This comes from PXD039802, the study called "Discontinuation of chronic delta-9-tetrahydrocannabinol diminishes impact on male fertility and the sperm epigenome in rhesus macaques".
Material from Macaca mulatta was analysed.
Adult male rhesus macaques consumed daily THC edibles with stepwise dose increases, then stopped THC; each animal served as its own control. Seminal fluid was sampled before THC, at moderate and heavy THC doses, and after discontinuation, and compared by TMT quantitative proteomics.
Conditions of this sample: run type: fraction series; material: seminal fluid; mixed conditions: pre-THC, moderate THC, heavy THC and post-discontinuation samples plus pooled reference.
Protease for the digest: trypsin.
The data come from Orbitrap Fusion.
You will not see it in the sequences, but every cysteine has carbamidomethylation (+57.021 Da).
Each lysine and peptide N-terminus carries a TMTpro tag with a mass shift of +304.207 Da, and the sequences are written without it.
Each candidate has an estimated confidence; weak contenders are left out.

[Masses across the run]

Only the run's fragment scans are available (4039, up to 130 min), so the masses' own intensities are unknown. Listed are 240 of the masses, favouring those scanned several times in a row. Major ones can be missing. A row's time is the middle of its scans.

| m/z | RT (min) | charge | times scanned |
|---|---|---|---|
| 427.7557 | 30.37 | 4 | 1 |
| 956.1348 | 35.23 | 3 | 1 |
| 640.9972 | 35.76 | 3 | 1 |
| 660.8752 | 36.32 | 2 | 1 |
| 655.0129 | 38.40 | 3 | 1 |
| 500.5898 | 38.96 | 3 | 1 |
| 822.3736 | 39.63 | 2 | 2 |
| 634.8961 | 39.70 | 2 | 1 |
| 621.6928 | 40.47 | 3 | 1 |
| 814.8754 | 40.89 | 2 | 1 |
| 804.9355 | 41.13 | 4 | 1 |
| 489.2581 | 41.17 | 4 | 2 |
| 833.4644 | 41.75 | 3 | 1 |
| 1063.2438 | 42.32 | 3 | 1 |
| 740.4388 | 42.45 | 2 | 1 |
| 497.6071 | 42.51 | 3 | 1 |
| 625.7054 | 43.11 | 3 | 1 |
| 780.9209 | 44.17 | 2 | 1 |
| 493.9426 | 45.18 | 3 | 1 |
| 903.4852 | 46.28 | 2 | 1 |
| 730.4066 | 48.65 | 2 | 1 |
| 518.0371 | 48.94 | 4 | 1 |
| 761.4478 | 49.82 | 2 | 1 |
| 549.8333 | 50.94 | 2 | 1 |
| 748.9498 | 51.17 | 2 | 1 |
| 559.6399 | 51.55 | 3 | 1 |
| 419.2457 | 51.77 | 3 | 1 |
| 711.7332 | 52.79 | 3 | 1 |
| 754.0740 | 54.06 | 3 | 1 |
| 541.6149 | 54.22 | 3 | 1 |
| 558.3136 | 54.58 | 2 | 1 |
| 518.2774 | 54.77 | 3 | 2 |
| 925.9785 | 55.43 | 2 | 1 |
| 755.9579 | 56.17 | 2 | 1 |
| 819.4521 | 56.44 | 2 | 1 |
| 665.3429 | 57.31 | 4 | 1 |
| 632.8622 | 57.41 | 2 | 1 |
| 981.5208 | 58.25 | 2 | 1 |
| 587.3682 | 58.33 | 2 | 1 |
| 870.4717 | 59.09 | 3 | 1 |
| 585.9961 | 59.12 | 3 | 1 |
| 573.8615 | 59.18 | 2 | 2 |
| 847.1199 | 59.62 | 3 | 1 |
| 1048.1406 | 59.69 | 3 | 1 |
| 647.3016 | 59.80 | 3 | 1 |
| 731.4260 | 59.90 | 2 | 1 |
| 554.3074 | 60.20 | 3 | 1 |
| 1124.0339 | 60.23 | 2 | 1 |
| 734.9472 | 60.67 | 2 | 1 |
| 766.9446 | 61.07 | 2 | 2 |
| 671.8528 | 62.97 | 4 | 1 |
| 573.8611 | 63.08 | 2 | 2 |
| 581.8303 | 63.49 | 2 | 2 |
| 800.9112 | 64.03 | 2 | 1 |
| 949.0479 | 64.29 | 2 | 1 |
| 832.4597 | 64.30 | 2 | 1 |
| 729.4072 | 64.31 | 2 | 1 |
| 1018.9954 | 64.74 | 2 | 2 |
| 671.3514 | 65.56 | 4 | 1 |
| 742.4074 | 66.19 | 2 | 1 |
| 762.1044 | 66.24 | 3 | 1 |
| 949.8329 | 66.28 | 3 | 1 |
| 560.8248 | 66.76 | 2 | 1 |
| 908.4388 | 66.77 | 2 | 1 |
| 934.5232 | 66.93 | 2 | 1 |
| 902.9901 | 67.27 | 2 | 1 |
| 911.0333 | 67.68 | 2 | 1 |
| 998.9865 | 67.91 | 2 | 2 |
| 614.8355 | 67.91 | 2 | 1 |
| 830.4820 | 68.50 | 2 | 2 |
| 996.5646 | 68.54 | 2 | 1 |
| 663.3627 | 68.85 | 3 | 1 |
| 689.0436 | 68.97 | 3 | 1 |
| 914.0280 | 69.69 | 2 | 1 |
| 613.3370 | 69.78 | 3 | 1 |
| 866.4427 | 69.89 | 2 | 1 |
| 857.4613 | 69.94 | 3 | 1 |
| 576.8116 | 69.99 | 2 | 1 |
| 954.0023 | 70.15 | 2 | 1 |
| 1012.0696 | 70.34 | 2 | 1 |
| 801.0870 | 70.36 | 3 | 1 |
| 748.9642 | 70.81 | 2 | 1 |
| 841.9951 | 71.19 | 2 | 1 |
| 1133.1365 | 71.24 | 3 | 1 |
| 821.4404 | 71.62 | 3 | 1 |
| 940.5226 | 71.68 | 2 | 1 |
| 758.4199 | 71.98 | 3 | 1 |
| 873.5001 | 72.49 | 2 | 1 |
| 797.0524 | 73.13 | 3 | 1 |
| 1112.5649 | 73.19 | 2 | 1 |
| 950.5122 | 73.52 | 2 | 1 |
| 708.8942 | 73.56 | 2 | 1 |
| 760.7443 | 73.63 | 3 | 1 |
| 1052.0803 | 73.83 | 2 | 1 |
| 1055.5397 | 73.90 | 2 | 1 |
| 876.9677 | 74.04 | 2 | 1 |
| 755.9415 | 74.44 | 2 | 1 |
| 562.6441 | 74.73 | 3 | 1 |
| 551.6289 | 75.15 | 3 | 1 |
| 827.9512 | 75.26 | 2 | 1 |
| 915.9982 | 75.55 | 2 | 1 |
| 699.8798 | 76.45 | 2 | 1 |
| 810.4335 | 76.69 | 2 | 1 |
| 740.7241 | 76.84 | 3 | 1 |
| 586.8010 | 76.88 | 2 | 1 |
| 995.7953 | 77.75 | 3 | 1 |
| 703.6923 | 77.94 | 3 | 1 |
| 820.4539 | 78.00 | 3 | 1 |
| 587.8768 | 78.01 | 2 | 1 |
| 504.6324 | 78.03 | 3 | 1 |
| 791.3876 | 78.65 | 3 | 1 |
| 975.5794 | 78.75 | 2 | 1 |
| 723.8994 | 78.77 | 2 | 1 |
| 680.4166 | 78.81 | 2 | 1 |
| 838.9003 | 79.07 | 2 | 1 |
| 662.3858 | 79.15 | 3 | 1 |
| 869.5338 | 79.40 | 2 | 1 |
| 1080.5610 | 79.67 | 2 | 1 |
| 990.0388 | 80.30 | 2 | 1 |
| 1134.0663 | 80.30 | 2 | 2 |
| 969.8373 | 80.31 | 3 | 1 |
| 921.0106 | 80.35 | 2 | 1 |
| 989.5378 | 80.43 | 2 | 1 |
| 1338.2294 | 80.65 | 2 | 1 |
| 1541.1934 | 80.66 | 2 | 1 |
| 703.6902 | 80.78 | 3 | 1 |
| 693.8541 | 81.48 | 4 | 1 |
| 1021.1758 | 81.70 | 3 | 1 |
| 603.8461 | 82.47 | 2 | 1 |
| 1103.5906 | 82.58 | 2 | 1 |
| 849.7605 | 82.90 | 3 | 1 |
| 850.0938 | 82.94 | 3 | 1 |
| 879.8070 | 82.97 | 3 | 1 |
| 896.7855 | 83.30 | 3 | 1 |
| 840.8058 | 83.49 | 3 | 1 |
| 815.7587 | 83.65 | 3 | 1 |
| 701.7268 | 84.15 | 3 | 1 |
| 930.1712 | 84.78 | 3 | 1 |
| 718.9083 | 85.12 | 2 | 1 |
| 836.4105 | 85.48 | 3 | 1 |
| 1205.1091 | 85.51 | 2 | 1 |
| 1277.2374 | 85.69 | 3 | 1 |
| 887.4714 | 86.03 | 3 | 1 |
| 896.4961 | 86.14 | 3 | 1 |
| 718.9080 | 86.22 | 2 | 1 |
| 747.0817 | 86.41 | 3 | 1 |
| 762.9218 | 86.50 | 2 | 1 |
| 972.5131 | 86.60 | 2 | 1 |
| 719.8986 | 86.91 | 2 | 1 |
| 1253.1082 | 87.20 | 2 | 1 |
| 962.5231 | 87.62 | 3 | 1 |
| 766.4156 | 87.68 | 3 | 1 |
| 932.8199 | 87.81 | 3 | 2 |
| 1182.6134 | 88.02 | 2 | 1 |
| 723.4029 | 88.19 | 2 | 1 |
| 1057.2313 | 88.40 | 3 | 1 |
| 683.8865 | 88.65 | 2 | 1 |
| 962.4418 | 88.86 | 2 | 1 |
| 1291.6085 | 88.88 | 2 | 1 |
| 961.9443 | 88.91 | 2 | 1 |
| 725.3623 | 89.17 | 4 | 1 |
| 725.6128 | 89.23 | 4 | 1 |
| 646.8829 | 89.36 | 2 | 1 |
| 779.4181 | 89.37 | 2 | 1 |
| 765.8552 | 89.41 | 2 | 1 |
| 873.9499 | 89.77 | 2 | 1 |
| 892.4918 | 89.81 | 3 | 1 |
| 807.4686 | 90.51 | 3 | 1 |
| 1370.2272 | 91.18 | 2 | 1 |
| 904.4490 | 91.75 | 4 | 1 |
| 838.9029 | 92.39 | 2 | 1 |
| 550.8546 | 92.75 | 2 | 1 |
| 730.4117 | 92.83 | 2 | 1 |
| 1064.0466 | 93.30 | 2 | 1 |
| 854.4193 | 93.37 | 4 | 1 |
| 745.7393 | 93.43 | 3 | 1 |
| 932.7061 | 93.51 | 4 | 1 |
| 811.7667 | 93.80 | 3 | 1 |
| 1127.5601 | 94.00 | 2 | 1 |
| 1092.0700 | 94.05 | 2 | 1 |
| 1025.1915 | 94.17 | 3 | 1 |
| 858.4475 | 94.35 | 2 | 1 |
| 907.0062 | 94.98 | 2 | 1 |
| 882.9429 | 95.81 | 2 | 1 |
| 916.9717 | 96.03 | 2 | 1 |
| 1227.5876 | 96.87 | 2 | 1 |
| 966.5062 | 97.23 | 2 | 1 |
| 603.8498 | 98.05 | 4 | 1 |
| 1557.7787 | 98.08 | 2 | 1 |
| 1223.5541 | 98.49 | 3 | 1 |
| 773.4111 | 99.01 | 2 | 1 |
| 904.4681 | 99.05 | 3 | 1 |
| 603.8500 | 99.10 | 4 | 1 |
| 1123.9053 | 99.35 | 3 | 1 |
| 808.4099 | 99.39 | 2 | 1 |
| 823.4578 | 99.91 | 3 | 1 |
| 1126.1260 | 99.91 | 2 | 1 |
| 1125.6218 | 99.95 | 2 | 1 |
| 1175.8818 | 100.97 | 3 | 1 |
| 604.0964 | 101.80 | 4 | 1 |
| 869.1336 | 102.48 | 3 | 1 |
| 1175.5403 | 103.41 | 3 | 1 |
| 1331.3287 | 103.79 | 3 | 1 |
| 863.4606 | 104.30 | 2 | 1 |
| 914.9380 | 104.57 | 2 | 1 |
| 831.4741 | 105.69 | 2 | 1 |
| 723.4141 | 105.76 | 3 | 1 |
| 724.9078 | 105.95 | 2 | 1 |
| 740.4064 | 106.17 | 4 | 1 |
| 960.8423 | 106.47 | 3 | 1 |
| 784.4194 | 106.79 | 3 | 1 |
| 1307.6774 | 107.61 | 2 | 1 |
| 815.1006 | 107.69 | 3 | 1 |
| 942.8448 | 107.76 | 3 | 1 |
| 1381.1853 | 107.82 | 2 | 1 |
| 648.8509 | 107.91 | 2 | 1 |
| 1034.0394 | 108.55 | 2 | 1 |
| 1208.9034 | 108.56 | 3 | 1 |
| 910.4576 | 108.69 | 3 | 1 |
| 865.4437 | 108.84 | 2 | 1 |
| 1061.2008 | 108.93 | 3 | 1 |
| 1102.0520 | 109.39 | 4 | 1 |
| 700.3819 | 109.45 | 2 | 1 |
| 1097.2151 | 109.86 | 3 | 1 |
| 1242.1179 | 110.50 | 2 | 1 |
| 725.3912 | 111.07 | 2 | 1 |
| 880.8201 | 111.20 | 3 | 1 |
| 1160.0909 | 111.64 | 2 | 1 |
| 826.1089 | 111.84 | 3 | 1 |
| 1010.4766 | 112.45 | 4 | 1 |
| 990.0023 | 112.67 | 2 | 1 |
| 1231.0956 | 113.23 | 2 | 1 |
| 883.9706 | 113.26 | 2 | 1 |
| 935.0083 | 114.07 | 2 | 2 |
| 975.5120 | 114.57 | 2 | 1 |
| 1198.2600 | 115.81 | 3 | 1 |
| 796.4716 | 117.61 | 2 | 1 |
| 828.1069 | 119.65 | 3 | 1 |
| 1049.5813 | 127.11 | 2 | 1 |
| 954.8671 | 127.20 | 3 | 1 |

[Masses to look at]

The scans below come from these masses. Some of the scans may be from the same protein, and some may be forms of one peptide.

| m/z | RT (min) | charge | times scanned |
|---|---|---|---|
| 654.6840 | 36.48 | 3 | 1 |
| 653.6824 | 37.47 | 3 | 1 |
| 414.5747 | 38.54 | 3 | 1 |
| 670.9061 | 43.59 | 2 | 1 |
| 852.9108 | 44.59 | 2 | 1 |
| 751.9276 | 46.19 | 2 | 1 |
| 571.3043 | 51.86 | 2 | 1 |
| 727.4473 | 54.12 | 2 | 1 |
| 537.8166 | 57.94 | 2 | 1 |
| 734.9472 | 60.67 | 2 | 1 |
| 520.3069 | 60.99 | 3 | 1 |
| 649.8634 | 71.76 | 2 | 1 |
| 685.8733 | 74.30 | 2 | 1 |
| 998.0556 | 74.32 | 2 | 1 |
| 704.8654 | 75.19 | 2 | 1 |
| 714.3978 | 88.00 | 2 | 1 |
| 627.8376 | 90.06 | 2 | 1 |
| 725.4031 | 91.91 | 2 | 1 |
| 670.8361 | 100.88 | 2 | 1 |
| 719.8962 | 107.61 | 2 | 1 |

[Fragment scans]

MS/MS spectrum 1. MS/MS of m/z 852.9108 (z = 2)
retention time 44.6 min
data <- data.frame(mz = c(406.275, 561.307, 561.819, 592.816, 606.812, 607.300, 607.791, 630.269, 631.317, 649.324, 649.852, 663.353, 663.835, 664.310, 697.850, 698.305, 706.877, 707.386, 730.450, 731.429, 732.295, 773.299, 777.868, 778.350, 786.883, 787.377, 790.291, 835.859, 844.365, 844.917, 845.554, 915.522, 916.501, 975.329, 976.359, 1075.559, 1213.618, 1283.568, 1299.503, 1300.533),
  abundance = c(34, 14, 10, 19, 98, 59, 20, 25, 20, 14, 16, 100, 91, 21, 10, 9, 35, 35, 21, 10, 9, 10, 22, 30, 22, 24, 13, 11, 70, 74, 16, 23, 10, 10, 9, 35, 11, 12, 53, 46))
Labelled peaks: 630.27: y5, 790.29: y6, 730.45: b5, 915.52: b7, 1075.56: b8, 606.81: b9++, 663.35: b10++, 706.88: b11++, 786.88: b12++, 697.85: b11-H2O++, 777.87: b12-H2O++, 707.39: b11++ isotope, 787.38: b12++ isotope
Call: TPGAVNACHISCN - 99%

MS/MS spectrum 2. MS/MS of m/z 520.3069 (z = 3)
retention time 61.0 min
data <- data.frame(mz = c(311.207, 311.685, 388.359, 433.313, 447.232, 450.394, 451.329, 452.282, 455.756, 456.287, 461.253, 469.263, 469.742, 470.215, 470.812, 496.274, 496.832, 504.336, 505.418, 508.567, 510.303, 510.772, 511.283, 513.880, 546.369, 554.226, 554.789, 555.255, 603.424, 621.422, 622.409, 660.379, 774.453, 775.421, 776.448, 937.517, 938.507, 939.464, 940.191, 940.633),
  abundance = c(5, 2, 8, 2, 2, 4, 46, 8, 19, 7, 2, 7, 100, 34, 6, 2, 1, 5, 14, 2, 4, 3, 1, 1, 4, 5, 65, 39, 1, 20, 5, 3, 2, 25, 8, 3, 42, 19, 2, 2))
Labelled peaks: 451.33: y1, 621.42: y3, 311.21: y3++, 546.37: b2, 660.38: b3, 775.42: b4, 938.51: b5, 433.31: y1-H2O, 504.34: y2-H2O
Call: QINDYVAK - 99%

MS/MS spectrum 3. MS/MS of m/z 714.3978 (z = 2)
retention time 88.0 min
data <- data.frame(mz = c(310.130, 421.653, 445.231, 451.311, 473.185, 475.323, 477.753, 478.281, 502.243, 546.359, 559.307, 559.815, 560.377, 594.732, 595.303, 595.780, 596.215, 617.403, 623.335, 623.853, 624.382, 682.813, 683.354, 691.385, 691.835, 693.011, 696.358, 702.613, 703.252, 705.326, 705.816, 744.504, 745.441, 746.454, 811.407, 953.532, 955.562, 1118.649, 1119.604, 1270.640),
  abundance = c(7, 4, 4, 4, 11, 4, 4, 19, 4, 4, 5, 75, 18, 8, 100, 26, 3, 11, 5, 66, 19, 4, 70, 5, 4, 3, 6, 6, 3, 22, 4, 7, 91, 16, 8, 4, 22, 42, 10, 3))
Labelled peaks: 310.13: y3, 473.19: y4, 683.35: y6, 811.41: y7, 475.32: b2, 546.36: b3, 617.40: b4, 745.44: b5, 955.56: b7, 1118.65: b8, 746.45: b5 isotope
Call: GIAAQPLYAGY - 99%

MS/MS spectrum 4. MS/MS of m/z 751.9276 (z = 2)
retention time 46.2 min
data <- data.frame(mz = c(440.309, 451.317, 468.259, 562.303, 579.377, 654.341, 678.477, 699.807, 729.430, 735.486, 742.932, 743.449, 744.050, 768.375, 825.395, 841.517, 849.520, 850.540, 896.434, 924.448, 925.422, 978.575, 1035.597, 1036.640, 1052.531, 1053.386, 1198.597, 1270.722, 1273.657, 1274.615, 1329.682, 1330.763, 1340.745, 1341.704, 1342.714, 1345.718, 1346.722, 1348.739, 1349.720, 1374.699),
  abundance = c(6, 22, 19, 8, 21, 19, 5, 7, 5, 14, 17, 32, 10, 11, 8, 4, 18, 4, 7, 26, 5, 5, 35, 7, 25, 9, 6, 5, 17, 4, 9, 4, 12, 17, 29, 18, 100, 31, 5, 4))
Labelled peaks: 451.32: y1, 579.38: y2, 735.49: y4, 849.52: y5, 978.58: y6, 1035.60: y7, 468.26: b1, 654.34: b3, 768.38: b4, 825.40: b5, 924.45: b6, 1052.53: b7, 742.93: precursor-H2O++
Call: YGENGVQK - 99%

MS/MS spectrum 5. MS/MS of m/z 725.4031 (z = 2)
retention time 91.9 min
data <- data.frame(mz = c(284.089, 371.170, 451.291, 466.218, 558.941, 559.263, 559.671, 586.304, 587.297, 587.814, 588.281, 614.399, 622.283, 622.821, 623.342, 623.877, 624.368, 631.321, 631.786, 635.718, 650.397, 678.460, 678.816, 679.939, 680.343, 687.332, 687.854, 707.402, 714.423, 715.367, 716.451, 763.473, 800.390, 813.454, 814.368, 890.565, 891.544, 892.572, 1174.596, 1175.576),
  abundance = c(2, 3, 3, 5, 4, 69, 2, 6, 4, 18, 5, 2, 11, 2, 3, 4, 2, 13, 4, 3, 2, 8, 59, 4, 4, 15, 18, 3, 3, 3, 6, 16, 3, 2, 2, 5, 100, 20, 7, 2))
Labelled peaks: 559.26: y6, 687.33: y7, 800.39: y8, 650.40: b3, 763.47: b4, 891.54: b5
Call: TMLLQPGESLG - 40%

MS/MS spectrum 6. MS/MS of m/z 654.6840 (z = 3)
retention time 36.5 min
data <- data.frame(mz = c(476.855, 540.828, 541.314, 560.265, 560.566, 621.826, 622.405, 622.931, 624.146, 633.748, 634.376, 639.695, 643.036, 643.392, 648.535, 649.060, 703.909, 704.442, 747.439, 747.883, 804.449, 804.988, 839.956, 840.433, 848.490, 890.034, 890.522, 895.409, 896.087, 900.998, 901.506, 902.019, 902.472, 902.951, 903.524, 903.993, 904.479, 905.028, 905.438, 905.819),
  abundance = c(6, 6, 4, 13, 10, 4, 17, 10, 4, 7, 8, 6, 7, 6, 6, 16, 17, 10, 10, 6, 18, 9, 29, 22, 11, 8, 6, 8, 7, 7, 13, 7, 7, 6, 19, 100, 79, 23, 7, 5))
Labelled peaks: 540.83: b4++, 703.91: b6++, 747.44: b7++, 804.45: b8++, 839.96: b9++, 903.99: b10++
Call: KSQQYYSNAQH - 98%

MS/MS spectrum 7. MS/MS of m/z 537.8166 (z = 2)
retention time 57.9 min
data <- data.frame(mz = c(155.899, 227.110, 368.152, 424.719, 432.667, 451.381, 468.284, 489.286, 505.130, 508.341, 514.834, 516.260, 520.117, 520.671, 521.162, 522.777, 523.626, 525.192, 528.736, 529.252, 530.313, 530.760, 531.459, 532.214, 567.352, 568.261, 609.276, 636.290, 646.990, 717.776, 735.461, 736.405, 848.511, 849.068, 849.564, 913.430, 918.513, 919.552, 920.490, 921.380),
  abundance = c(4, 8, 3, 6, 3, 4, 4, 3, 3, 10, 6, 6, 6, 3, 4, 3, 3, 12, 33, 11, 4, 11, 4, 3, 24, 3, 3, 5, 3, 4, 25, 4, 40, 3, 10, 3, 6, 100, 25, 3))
Labelled peaks: 227.11: y2, 468.28: b1, 567.35: b2, 735.46: b4, 848.51: b5, 919.55: b6
Call: YVPAIAH - 98%

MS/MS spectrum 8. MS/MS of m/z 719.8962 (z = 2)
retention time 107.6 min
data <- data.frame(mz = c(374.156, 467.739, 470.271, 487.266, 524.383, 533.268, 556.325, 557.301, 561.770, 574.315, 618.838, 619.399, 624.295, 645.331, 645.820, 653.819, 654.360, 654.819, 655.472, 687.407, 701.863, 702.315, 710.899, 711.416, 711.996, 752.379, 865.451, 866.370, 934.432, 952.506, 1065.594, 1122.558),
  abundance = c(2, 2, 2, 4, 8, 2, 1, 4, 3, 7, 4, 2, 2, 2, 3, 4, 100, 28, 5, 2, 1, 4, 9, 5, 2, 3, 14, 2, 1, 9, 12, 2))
Labelled peaks: 574.32: y6, 687.41: y7, 752.38: b4, 865.45: b5, 952.51: b6, 1065.59: b7, 470.27: y5-NH3, 556.33: y6-H2O, 557.30: y6-NH3, 710.90: precursor-H2O++
Call: DGFQLSLGNAL - 90%

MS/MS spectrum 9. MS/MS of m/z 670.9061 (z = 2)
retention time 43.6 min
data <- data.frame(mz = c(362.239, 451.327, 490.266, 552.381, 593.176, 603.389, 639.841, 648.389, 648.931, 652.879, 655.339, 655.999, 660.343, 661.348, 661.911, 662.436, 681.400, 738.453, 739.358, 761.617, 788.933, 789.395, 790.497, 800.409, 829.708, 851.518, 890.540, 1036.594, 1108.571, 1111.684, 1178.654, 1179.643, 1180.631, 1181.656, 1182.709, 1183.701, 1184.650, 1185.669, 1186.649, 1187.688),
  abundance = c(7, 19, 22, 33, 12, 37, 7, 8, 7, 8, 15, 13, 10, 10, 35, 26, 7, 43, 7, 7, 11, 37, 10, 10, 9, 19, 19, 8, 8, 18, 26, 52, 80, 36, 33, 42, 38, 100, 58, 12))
Labelled peaks: 451.33: y1, 552.38: y2, 681.40: y3, 738.45: y4, 851.52: y5, 362.24: b1, 603.39: b3, 661.91: precursor-H2O++
Call: GQLGETK - 99%

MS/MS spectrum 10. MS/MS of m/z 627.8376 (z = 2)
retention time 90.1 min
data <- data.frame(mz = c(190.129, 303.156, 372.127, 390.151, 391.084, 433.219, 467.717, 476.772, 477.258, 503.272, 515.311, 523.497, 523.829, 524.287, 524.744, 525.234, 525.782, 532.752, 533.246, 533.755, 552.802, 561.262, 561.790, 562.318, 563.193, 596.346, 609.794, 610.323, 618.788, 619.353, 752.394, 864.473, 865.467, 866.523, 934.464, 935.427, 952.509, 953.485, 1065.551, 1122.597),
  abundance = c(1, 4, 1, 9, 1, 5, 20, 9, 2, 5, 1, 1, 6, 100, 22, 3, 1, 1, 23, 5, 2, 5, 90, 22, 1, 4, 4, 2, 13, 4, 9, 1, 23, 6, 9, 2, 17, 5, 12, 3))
Against scan 8, this peptide measures about 184.12 Da lighter. The peaks in common include scan 8's b4, b5 and b6.
Labelled peaks: 303.16: y3, 503.27: y5, 477.26: b2, 752.39: b4, 865.47: b5, 952.51: b6, 1065.55: b7, 1122.60: b8, 934.46: b6-H2O, 596.35: a3
Call: DGFQLSLGN - 99%

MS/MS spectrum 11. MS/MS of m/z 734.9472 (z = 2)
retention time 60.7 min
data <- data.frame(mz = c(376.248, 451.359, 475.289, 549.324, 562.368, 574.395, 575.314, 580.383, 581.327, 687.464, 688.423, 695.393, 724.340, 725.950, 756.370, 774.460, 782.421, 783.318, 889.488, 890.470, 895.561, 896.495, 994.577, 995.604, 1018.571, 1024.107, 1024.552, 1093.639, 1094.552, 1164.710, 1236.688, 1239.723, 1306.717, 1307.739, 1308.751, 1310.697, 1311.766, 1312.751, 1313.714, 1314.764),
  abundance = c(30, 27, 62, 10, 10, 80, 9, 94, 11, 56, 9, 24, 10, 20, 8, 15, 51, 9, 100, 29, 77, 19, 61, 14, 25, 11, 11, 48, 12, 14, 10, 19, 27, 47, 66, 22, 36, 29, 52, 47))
Labelled peaks: 580.38: y2, 695.39: y3, 782.42: y4, 994.58: y6, 1093.64: y7, 376.25: b1, 574.40: b3, 687.46: b4, 1018.57: b7, 562.37: y2-H2O, 725.95: precursor-H2O++
Call: AVVLSDEK - 99%

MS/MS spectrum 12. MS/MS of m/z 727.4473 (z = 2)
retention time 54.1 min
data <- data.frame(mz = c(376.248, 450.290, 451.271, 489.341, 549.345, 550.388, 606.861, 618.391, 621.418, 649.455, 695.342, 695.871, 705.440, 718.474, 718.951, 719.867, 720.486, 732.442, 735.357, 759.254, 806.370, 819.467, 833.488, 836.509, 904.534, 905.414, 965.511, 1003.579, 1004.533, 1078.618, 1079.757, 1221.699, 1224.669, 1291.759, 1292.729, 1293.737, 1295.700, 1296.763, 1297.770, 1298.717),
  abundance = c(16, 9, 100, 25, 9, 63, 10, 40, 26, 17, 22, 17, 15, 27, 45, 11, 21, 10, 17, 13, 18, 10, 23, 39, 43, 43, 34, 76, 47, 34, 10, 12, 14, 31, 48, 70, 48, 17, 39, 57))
Labelled peaks: 550.39: y2, 621.42: y3, 836.51: y5, 1078.62: y7, 376.25: b1, 489.34: b2, 618.39: b3, 732.44: b4, 833.49: b5, 904.53: b6, 1003.58: b7, 705.44: y4-NH3, 819.47: y5-NH3, 718.95: precursor-NH3++
Call: ALENTAVK - 99%

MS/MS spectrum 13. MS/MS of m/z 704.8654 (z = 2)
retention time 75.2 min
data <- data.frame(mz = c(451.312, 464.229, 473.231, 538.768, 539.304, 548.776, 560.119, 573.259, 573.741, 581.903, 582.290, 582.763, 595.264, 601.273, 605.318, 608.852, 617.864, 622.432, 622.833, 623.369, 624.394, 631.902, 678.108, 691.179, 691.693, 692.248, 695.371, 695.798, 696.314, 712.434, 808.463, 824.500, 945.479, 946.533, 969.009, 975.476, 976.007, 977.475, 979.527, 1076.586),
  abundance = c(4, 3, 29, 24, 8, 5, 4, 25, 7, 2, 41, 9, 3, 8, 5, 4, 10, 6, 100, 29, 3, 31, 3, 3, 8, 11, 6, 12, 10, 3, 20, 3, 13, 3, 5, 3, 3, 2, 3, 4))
Labelled peaks: 464.23: y4, 601.27: y5, 975.48: y8, 695.37: b3, 808.46: b4, 945.48: b5, 1076.59: b6, 538.77: b6++, 582.29: b7++, 622.83: b8-H2O++
Call: ENFLHMSVQ - 99%

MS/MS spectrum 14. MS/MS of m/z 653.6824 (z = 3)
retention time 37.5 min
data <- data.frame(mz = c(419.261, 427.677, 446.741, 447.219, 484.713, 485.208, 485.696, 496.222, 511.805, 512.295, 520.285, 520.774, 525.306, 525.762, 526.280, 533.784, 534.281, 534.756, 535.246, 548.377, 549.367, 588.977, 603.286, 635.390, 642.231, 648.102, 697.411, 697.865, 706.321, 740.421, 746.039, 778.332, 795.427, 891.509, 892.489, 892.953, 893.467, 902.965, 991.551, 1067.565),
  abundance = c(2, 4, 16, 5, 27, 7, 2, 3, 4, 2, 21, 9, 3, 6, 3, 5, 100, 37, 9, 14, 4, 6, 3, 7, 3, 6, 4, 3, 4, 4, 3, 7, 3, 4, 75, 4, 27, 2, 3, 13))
Labelled peaks: 548.38: y2, 635.39: y3, 795.43: y4, 892.49: y5, 446.74: y5++, 991.55: y6, 419.26: b1, 740.42: b4, 1067.57: b7, 534.28: b7++, 706.32: b10++, 525.76: b7-NH3++
Call: NPSHNNVPCSPK - 99%

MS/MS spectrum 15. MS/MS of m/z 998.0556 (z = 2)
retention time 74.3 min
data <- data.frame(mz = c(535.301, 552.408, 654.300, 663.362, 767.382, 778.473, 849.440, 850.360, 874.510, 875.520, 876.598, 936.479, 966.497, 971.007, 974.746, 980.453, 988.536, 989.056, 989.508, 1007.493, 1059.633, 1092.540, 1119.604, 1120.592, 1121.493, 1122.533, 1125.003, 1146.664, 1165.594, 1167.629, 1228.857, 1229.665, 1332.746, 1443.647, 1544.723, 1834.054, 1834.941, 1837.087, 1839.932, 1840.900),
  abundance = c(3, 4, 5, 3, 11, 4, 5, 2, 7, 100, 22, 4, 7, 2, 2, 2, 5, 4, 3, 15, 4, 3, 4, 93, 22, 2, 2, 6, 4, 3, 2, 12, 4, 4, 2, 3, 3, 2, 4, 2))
Labelled peaks: 875.52: y5, 1059.63: y7, 1146.66: y8, 1332.75: y9, 535.30: b2, 663.36: b3, 849.44: b4, 936.48: b5, 1120.59: b7, 989.06: precursor-H2O++
Call: TEQWSALPPETK - 99%

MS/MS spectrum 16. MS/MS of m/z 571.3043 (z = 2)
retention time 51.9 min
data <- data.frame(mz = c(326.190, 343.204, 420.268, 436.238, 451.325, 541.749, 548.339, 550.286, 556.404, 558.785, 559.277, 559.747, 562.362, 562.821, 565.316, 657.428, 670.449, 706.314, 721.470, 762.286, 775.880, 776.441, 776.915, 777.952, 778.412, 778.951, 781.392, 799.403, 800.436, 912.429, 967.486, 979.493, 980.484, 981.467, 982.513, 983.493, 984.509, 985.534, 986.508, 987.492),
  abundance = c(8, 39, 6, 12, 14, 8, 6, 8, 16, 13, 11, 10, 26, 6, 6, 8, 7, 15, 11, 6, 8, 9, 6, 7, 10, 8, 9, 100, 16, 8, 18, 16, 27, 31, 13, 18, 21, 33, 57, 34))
Labelled peaks: 343.20: y3, 559.28: y5, 436.24: b1, 799.40: b4, 967.49: b6, 326.19: y3-NH3, 565.32: b2-H2O, 781.39: b4-H2O
Call: MFSEPAR - 98%

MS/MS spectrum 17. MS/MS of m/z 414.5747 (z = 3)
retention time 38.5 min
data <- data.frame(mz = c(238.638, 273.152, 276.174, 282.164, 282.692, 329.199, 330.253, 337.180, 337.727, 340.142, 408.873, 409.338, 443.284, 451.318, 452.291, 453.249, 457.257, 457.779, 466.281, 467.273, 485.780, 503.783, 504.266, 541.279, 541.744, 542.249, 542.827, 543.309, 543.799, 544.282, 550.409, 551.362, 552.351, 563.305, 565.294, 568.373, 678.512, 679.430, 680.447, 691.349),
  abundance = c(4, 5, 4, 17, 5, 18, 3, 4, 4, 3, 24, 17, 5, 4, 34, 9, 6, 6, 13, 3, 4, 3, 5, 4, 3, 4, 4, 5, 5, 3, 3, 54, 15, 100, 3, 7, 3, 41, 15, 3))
Labelled peaks: 329.20: y3, 563.31: y5, 282.16: y5++, 691.35: y6, 452.29: b1, 551.36: b2, 679.43: b3, 457.26: b5++, 485.78: b6++
Call: FVQPHGPR - 95%

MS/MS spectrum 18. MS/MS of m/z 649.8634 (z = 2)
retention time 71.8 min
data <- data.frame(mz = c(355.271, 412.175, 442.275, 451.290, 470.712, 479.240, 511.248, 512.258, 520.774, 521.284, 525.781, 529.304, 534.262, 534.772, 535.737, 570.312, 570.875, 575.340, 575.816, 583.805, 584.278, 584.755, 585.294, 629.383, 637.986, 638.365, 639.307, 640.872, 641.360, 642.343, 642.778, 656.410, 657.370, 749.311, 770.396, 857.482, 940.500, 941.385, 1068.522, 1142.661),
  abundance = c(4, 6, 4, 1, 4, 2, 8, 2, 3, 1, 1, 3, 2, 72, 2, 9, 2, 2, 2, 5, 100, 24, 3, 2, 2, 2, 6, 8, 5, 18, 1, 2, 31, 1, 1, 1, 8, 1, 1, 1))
Labelled peaks: 642.34: y5, 770.40: y6, 857.48: y7, 442.28: b1, 529.30: b2, 657.37: b3, 940.50: b5, 1068.52: b6, 534.77: b6++, 525.78: b6-H2O++, 575.82: b7-NH3++, 629.38: a3, 640.87: precursor-H2O++, 641.36: precursor-NH3++
Call: HSQPWQVL - 98%

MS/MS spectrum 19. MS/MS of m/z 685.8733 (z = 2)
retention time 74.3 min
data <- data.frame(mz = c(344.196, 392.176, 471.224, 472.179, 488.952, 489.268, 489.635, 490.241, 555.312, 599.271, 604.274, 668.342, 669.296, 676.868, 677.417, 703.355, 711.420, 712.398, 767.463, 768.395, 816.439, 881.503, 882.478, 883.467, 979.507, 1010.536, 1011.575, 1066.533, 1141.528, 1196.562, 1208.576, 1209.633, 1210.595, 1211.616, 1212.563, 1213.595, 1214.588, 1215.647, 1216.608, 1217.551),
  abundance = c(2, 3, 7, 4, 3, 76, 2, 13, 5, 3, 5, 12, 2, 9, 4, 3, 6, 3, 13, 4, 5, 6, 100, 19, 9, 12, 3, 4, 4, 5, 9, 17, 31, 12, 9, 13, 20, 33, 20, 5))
Labelled peaks: 489.27: y3, 604.27: y4, 703.36: y5, 816.44: y6, 979.51: y7, 490.24: y7++, 555.31: b2, 767.46: b4, 882.48: b5, 1010.54: b6, 676.87: precursor-H2O++, 883.47: b5 isotope
Call: SYLVDQWR - 99%

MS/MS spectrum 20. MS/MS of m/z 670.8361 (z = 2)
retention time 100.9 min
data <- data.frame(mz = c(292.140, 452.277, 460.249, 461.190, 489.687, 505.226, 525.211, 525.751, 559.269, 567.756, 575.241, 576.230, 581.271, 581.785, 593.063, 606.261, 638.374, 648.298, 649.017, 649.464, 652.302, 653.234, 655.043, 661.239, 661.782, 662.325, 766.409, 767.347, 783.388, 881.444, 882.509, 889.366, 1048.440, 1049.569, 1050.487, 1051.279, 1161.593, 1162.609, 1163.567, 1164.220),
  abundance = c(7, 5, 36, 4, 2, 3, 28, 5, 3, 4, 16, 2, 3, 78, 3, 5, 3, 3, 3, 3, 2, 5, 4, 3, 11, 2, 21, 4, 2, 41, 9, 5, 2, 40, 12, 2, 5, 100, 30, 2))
Labelled peaks: 292.14: y2, 575.24: y5, 889.37: y7, 452.28: b1, 638.37: b2, 766.41: b3, 881.44: b4, 1049.57: b6, 1162.61: b7, 662.33: precursor-NH3++
Call: FWQDPALC - 99%

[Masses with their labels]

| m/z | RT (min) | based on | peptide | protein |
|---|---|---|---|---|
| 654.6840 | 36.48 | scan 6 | KSQQYYSNAQH | Semenogelin II (A0A5F8AN13) |
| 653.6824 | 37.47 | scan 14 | NPSHNNVPCSPK | C4B |
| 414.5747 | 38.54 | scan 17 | FVQPHGPR | Amine oxidase (G7MNG0) |
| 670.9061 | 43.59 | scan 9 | GQLGETK | SPINK8 |
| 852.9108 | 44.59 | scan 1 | TPGAVNACHISCN | LYZ |
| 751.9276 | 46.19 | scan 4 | YGENGVQK | Semenogelin II (A0A5F8AN13) |
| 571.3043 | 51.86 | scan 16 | MFSEPAR | PLG |
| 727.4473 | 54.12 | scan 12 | ALENTAVK | TPP2 |
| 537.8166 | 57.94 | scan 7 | YVPAIAH | CPVL |
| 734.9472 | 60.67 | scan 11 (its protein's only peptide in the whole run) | AVVLSDEK | DSC3 (rests on one peptide) |
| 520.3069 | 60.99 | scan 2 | QINDYVAK | SERPINA5 |
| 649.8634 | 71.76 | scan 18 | HSQPWQVL | KLK3 |
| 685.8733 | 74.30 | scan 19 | SYLVDQWR | ACE |
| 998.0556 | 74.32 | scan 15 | TEQWSALPPETK | C4B |
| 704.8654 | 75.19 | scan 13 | ENFLHMSVQ | TGM4 |
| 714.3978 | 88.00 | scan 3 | GIAAQPLYAGY | HEXB |
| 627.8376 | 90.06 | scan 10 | DGFQLSLGN | SERPINA5 |
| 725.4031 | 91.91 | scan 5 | TMLLQPGESLG (only a guess) | PTGDS, if the peptide is right |
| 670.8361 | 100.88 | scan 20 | FWQDPALC | ECM1 |
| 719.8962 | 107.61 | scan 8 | DGFQLSLGNAL | SERPINA5 |

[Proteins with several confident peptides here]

- Scans 2, 8 and 10: 3 peptides of Serpin family A member 5 (SERPINA5, A0A5F8AF89). These scans cover residues 226-236 and 274-281 of its 1039 residues.
- Scans 4 and 6: 2 peptides of Semenogelin II (A0A5F8AN13). These scans cover residues 75-85 and 294-301 of its 756 residues.
- Scans 14 and 15: 2 peptides of Complement C4-B preproprotein (C4B, H9YW54). These scans cover residues 60-71 and 1031-1042 of its 1744 residues.